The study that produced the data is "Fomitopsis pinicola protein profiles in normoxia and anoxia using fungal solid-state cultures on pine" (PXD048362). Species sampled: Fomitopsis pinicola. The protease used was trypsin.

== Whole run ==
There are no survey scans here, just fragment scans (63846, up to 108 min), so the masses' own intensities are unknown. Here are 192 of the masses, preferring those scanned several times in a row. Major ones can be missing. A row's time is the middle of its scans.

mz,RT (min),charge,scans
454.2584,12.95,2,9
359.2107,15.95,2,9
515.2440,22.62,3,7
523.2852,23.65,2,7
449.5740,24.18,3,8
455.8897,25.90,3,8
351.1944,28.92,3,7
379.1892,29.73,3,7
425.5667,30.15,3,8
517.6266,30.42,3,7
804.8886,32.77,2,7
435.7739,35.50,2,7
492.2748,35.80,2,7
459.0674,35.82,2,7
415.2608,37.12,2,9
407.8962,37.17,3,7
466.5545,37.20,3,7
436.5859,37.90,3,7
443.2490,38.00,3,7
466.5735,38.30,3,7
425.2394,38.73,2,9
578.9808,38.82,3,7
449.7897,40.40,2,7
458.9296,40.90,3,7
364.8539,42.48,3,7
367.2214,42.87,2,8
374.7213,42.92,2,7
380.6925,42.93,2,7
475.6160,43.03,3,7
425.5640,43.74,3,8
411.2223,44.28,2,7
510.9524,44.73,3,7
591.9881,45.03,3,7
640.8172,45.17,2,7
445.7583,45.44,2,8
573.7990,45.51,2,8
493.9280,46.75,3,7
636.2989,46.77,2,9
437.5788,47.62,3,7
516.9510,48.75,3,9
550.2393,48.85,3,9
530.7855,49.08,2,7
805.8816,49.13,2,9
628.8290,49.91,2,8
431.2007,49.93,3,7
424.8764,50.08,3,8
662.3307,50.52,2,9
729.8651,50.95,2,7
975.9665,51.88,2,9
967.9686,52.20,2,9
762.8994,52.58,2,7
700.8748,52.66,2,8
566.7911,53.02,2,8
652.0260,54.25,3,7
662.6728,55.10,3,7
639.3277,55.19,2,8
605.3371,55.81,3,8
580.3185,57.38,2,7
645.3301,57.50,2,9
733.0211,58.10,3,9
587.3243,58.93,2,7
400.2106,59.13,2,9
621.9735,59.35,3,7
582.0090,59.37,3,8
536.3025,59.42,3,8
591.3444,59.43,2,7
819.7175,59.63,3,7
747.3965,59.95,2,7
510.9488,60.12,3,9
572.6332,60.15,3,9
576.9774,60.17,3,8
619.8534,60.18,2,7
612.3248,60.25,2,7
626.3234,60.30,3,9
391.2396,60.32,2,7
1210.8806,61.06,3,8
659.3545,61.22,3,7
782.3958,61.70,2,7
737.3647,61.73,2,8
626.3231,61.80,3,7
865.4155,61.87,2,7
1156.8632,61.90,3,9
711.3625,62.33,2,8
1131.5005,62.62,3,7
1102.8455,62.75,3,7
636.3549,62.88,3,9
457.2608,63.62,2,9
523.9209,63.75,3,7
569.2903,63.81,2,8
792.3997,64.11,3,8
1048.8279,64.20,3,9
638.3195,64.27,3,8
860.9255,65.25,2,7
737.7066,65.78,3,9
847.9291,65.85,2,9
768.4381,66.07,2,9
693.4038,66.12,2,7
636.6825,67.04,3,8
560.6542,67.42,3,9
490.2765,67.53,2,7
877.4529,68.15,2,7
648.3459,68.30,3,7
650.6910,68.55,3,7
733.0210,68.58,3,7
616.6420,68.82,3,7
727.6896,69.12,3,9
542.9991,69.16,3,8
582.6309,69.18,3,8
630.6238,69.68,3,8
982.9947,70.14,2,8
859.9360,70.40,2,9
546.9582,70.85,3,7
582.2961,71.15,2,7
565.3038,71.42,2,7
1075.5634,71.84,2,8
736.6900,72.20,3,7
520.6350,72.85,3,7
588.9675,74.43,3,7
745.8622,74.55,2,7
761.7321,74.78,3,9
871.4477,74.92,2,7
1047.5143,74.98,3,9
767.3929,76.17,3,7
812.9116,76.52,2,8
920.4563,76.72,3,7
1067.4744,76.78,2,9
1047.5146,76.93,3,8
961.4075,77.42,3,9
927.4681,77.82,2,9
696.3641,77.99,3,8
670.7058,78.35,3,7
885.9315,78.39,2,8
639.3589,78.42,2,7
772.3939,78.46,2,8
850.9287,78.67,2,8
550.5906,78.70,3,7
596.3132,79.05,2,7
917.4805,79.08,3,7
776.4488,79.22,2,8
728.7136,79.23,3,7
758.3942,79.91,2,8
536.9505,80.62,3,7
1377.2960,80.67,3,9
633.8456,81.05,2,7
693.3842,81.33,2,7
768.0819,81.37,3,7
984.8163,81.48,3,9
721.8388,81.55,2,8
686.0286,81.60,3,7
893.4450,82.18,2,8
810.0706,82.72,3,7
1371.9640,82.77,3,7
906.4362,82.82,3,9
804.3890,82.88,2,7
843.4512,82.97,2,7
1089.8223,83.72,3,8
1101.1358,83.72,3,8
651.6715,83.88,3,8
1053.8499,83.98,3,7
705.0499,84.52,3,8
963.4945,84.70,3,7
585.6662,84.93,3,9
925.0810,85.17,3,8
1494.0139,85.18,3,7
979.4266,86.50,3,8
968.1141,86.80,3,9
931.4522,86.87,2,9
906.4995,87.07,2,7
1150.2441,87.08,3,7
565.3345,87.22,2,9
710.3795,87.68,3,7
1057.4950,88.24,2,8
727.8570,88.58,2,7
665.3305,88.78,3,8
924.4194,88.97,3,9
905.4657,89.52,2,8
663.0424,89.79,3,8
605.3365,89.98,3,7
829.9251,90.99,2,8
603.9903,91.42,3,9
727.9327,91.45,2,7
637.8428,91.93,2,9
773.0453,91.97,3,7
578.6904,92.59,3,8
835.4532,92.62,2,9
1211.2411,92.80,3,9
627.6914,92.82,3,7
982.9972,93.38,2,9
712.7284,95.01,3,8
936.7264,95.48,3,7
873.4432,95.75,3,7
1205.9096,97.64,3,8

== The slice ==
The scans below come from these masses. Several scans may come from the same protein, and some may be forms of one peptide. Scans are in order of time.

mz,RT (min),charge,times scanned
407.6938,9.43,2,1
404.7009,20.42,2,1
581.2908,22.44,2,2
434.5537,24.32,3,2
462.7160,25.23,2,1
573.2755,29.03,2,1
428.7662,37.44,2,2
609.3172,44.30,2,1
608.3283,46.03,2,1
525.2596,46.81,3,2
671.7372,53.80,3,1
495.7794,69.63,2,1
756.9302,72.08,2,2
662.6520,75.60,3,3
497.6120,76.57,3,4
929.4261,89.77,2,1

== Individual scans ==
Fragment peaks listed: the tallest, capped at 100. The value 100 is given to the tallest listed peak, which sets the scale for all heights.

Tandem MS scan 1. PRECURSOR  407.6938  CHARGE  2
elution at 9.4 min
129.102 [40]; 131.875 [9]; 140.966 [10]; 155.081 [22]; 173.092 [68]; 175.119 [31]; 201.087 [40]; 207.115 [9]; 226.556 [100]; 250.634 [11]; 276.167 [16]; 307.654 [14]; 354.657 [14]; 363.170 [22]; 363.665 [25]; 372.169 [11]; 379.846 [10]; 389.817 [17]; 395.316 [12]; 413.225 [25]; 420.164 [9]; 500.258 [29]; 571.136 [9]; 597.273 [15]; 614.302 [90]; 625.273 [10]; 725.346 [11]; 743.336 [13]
Peak labels:
175.119: y1
276.167: y2
413.225: y3
500.258: y4
250.634: y4++
614.302: y5
307.654: y5++
201.087: b2
597.273: y5-NH3
363.170: y6-H2O++
363.665: y6-NH3++
173.092: a2
Match: AENSHTR 0.99
Source protein: asparagine--tRNA ligase (FOMPIDRAFT_1022841, S8EBY0, Fomitopsis schrenkii)

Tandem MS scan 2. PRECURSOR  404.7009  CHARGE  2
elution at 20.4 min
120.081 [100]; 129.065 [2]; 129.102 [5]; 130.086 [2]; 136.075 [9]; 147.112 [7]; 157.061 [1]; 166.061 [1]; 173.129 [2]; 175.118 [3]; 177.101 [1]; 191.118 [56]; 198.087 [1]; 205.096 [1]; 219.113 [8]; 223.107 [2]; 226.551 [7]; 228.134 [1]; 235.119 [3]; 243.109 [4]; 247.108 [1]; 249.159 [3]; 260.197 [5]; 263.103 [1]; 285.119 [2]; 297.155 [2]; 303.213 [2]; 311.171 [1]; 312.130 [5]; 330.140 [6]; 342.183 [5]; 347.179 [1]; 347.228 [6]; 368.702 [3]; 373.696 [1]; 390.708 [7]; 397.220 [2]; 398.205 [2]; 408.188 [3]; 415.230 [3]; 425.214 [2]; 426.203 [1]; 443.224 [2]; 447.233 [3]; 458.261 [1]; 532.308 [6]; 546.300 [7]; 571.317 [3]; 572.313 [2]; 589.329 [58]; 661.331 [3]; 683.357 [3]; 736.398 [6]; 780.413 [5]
Peak labels:
175.118: y1
447.233: y4
546.300: y5
661.331: y6
263.103: b2
120.081: immonium F
Match: FDVNASR 0.95
Source protein: NAD-binding protein (FOMPIDRAFT_74290, S8G0S5, Fomitopsis schrenkii)

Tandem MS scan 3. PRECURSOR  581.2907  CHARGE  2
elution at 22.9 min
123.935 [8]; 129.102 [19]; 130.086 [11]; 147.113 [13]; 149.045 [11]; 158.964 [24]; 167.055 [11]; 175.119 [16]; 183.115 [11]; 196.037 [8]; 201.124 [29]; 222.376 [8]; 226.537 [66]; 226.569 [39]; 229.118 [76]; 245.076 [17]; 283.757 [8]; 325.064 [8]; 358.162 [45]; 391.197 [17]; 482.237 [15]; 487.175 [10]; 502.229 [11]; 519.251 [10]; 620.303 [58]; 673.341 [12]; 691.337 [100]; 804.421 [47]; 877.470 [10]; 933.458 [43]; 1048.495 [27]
Peak labels:
175.119: y1
391.197: y3
519.251: y4
620.303: y5
691.337: y6
804.421: y7
933.458: y8
1048.495: y9
229.118: b2
358.162: b3
502.229: y4-NH3
201.124: a2
245.076: internal DE
Match: LDELATQSER 0.99
Source protein: NAD-binding protein (FOMPIDRAFT_74290, S8G0S5, Fomitopsis schrenkii)

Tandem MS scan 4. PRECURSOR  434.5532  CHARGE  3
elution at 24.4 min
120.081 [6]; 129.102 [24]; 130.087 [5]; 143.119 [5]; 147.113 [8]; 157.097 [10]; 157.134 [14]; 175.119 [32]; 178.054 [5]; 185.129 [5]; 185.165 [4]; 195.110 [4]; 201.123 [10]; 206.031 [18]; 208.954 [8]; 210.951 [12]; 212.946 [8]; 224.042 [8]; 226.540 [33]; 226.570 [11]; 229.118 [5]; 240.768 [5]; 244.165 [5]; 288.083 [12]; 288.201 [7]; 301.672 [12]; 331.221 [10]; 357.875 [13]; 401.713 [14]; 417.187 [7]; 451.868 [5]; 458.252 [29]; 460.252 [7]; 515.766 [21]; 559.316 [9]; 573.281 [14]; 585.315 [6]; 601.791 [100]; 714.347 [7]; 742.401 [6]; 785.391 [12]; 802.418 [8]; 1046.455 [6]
Peak labels:
175.119: y1
331.221: y2
301.672: y5++
802.418: y7
401.713: y7++
458.252: y8++
515.766: y9++
573.281: y10++
601.791: y11++
157.097: b2
585.315: y5-NH3
714.347: y6-NH3
785.391: y7-NH3
129.102: a2
157.134: internal IA-CO
185.129: internal IA
201.123: internal DI-CO
229.118: internal DI
288.083: internal GDD
Match: VGDDIAEAAERR 0.99
Source protein: asparagine--tRNA ligase (FOMPIDRAFT_1022841, S8EBY0, Fomitopsis schrenkii)

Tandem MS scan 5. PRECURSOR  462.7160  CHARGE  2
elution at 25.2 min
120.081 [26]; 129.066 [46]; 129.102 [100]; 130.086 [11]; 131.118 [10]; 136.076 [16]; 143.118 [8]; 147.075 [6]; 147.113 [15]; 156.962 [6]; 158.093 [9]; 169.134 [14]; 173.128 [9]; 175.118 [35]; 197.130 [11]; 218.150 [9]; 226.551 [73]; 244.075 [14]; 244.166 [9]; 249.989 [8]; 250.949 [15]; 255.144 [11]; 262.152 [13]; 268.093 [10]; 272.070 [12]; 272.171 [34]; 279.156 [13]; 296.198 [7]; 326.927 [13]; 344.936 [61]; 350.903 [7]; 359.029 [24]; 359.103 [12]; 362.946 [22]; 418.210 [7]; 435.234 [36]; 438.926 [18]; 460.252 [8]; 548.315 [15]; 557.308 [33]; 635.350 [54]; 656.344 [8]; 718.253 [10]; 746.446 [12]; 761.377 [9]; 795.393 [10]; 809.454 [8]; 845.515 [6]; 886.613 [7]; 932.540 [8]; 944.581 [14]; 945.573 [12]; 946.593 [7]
Peak labels:
175.118: y1
272.171: y2
435.234: y3
548.315: y4
635.350: y5
158.093: y1-NH3
255.144: y2-NH3
418.210: y3-NH3
272.070: b2-H2O
359.103: b3-H2O
136.076: immonium Y
Match: EC[Carbamidomethyl]SLYPR 0.99
Source protein: asparagine--tRNA ligase (FOMPIDRAFT_1022841, S8EBY0, Fomitopsis schrenkii)

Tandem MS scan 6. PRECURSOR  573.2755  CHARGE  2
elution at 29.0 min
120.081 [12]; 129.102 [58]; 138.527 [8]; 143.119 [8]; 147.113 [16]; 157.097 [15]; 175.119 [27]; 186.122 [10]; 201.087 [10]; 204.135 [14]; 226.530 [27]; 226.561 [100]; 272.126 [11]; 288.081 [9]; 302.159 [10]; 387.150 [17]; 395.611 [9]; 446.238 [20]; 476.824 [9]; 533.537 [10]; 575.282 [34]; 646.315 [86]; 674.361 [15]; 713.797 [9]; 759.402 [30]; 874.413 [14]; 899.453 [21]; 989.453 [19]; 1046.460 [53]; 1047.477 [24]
Compared with scan 4, this peptide measures about 156.10 Da lighter. Recurring here: scan 4's b2 and y1. Moved by the same mass: that scan's y7 to 646.315 (y6 here).
Peak labels:
175.119: y1
446.238: y4
575.282: y5
646.315: y6
759.402: y7
874.413: y8
989.453: y9
1046.460: y10
157.097: b2
272.126: b3
387.150: b4
129.102: a2
201.087: internal AE
288.081: internal GDD
Match: VGDDIAEAAER 0.99
Source protein: asparagine--tRNA ligase (FOMPIDRAFT_1022841, S8EBY0, Fomitopsis schrenkii)

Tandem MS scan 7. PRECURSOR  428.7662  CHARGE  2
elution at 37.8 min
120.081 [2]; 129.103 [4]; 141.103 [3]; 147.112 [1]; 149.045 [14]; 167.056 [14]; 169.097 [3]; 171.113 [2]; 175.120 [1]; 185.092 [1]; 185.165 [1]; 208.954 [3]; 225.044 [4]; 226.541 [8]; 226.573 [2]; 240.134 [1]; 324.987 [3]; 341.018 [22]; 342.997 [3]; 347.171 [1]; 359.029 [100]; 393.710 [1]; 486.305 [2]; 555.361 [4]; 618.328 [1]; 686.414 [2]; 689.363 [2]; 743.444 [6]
Peak labels:
175.120: y1
486.305: y4
743.444: y7
171.113: b2
240.134: b3-H2O
Match: IGSLTPLR 0.90
Source protein: asparagine--tRNA ligase (FOMPIDRAFT_1022841, S8EBY0, Fomitopsis schrenkii)

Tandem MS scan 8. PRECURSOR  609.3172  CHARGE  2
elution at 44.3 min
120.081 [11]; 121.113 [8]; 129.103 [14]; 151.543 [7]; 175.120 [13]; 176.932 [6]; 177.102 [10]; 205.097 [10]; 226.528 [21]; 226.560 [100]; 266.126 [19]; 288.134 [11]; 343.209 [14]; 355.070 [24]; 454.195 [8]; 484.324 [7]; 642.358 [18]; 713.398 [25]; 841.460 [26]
Peak labels:
175.120: y1
343.209: y3
642.358: y6
713.398: y7
841.460: y8
205.097: b2
288.134: b3-H2O
177.102: a2
120.081: immonium F
Match: GFTAQAALDAPR 0.99
Source protein: Gamma-glutamyltranspeptidase (FOMPIDRAFT_98772, S8EFW9, Fomitopsis schrenkii)

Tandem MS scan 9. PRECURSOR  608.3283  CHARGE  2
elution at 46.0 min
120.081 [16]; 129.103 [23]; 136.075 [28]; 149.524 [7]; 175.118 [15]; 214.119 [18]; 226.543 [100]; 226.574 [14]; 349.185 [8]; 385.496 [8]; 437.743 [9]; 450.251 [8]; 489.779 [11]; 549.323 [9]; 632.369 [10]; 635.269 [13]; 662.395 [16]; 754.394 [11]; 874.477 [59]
Peak labels:
175.118: y1
450.251: y3
549.323: y4
662.395: y5
874.477: y7
437.743: y7++
214.119: b2
120.081: immonium F
Match: VNQPDIVFQR 0.99
Source protein: Gamma-glutamyltranspeptidase (FOMPIDRAFT_98772, S8EFW9, Fomitopsis schrenkii)

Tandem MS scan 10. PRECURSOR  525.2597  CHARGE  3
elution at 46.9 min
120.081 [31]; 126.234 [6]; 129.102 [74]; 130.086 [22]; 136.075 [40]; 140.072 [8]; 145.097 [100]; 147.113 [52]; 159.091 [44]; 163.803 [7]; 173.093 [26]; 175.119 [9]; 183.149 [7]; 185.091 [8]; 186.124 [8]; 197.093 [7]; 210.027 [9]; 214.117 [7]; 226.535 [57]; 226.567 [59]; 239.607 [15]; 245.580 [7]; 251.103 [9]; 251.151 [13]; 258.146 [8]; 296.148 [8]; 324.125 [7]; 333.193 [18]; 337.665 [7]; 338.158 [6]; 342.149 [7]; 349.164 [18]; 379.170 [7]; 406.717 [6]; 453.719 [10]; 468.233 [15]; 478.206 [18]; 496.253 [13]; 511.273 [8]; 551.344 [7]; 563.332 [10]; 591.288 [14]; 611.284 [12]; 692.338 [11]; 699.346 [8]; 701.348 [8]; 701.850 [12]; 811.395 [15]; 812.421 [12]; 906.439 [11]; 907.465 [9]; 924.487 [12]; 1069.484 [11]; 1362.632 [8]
Peak labels:
147.113: y1
333.193: y2
496.253: y3
611.284: y4
811.395: y6
924.487: y7
701.348: y12++
173.093: b2
129.102: y1-H2O
130.086: y1-NH3
692.338: y5-H2O
907.465: y7-NH3
145.097: a2
349.164: internal PGGH
478.206: internal PGGHE
591.288: internal PGGHEL
136.075: immonium Y
159.091: immonium W
701.850: y12++ isotope
Match: TAPGGHELTVDYWK 0.99
Source protein: asparagine--tRNA ligase (FOMPIDRAFT_1022841, S8EBY0, Fomitopsis schrenkii)

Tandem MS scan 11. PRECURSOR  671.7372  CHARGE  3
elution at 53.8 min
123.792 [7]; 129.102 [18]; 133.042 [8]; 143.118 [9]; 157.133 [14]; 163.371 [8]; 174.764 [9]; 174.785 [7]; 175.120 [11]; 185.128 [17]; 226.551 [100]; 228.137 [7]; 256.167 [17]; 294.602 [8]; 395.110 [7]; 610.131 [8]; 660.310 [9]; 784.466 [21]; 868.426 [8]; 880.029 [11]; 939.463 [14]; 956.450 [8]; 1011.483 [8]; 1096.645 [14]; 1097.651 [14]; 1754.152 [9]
Peak labels:
175.120: y1
784.466: y8
1096.645: y11
185.128: b2
256.167: b3
157.133: a2
1097.651: y11 isotope
Match: ALALAIHNIPSKPTVIAAGR 0.90
Source protein: NAD-binding protein (FOMPIDRAFT_74290, S8G0S5, Fomitopsis schrenkii)

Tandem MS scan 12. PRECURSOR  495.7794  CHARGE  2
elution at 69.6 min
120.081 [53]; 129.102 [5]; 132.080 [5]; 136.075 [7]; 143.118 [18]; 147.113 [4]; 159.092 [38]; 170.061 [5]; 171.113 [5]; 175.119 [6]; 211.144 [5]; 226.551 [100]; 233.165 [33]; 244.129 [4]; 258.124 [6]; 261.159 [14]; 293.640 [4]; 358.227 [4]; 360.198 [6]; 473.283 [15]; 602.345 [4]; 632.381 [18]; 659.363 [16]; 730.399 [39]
Peak labels:
175.119: y1
360.198: y3
473.283: y4
659.363: y5
730.399: y6
261.159: b2
233.165: a2
258.124: internal AW
120.081: immonium F
159.092: immonium W
Match: FLAWLANR 0.99
Source protein: asparagine--tRNA ligase (FOMPIDRAFT_1022841, S8EBY0, Fomitopsis schrenkii)

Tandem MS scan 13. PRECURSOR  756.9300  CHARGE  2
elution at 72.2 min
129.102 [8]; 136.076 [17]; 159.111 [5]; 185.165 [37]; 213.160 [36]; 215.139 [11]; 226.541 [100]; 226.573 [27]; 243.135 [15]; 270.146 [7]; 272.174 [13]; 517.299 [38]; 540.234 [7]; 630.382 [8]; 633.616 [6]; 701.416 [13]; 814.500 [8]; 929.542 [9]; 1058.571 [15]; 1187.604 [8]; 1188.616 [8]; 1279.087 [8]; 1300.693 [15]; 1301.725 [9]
Peak labels:
517.299: y5
630.382: y6
701.416: y7
814.500: y8
929.542: y9
1058.571: y10
1187.604: y11
1300.693: y12
213.160: b2
129.102: y1-H2O
185.165: a2
215.139: internal LE-CO
243.135: internal LE
270.146: internal PTA
1188.616: y11 isotope
Match: IVLEEDLALPTATK 0.99
Source protein: asparagine--tRNA ligase (FOMPIDRAFT_1022841, S8EBY0, Fomitopsis schrenkii)

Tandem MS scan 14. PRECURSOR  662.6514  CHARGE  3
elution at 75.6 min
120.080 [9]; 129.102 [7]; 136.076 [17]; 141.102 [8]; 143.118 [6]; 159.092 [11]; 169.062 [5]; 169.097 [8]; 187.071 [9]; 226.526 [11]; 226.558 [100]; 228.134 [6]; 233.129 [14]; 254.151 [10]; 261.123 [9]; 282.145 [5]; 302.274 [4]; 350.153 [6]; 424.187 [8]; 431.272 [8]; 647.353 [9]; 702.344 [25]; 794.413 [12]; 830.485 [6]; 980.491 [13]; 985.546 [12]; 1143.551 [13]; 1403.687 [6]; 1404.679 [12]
Peak labels:
431.272: y3
647.353: y5
794.413: y6
980.491: y7
1143.551: y8
1403.687: y10
702.344: y10++
187.071: b2
129.102: y1-H2O
169.062: b2-H2O
282.145: b3-H2O
424.187: internal PYY
120.080: immonium F
136.076: immonium Y
159.092: immonium W
Match: EGIDPAPYYWFTDQRK 0.90
Source protein: asparagine--tRNA ligase (FOMPIDRAFT_1022841, S8EBY0, Fomitopsis schrenkii)

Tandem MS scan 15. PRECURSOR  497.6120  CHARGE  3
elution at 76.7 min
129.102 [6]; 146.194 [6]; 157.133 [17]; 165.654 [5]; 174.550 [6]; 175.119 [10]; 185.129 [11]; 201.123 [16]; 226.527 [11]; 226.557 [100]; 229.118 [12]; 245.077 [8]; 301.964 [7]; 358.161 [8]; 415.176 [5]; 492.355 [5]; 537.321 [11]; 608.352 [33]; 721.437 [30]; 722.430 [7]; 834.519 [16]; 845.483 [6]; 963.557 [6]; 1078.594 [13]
Peak labels:
175.119: y1
537.321: y4
608.352: y5
721.437: y6
834.519: y7
963.557: y8
1078.594: y9
185.129: b2
157.133: a2
201.123: internal DI-CO
229.118: internal DI
245.077: internal DE
358.161: internal IDE
Match: IADIDELLAAYKR 0.99
Source protein: asparagine--tRNA ligase (FOMPIDRAFT_1022841, S8EBY0, Fomitopsis schrenkii)

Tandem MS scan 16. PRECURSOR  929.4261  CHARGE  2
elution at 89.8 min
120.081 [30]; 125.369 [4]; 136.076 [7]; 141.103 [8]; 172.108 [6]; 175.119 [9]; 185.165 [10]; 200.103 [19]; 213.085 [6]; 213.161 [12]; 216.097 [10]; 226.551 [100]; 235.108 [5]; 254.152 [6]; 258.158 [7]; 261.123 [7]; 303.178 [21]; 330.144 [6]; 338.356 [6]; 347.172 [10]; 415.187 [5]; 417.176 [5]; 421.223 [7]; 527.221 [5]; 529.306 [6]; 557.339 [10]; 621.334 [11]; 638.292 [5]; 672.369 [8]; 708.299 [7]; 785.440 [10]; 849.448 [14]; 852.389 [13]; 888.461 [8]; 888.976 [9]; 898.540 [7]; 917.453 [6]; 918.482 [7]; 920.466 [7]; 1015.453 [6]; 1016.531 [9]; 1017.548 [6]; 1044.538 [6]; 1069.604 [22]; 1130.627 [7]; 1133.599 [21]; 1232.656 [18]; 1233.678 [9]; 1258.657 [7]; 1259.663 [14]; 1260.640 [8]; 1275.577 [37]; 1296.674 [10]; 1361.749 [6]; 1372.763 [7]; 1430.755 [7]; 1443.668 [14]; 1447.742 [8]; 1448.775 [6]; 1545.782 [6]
Compared with scan 14, this peptide measures about 128.09 Da lighter. Shifted by that mass, divided by the ion's charge: that scan's y3 to 303.178 (y2 here), y7 to 852.389 (y6 here), y8 to 1015.453 (y7 here), y10 to 1275.577 (y9 here), y10++ to 638.292 (y9++ here).
Peak labels:
175.119: y1
303.178: y2
852.389: y6
1015.453: y7
1275.577: y9
638.292: y9++
1443.668: y11
415.187: b4
120.081: immonium F
136.076: immonium Y
Match: EGIDPAPYYWFTDQR 0.90
Source protein: asparagine--tRNA ligase (FOMPIDRAFT_1022841, S8EBY0, Fomitopsis schrenkii)
Likely interfering peptide: QAFSQYGNILDSIVM[Oxidation]R, 2+, precursor 929.46. Ions: b2 200.103, b3 347.172, y3 421.223, y5 621.334, y7 849.448, y10 1133.599

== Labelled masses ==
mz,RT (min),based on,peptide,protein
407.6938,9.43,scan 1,AENSHTR,asparagine--tRNA ligase (S8EBY0)
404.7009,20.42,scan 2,FDVNASR,NAD-binding protein (S8G0S5)
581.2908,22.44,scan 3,LDELATQSER,NAD-binding protein (S8G0S5)
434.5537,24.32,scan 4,VGDDIAEAAERR,asparagine--tRNA ligase (S8EBY0)
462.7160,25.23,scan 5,EC[Carbamidomethyl]SLYPR,asparagine--tRNA ligase (S8EBY0)
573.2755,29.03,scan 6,VGDDIAEAAER,asparagine--tRNA ligase (S8EBY0)
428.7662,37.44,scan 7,IGSLTPLR,asparagine--tRNA ligase (S8EBY0)
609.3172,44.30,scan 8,GFTAQAALDAPR,Gamma-glutamyltranspeptidase (S8EFW9)
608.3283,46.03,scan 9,VNQPDIVFQR,Gamma-glutamyltranspeptidase (S8EFW9)
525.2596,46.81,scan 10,TAPGGHELTVDYWK,asparagine--tRNA ligase (S8EBY0)
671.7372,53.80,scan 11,ALALAIHNIPSKPTVIAAGR,NAD-binding protein (S8G0S5)
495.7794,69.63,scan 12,FLAWLANR,asparagine--tRNA ligase (S8EBY0)
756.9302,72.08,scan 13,IVLEEDLALPTATK,asparagine--tRNA ligase (S8EBY0)
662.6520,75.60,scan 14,EGIDPAPYYWFTDQRK,asparagine--tRNA ligase (S8EBY0)
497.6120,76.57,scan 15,IADIDELLAAYKR,asparagine--tRNA ligase (S8EBY0)
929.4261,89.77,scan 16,EGIDPAPYYWFTDQR,asparagine--tRNA ligase (S8EBY0)

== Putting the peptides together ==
- Scans 1, 4, 5, 6, 7, 10, 12, 13, 14, 15 and 16: 11 peptides of asparagine--tRNA ligase (FOMPIDRAFT_1022841, S8EBY0, Fomitopsis schrenkii). These scans cover residues 103-116, 119-126, 194-207, 326-332, 435-446, 504-532, 548-555 and 560-566 of its 573 residues.
- Scans 2, 3 and 11: 3 peptides of NAD-binding protein (FOMPIDRAFT_74290, S8G0S5, Fomitopsis schrenkii). These scans cover residues 26-45, 50-59 and 65-71 of its 269 residues.
- Scans 8 and 9: 2 peptides of Gamma-glutamyltranspeptidase (FOMPIDRAFT_98772, S8EFW9, Fomitopsis schrenkii). These scans cover residues 8-17 and 476-487 of its 583 residues.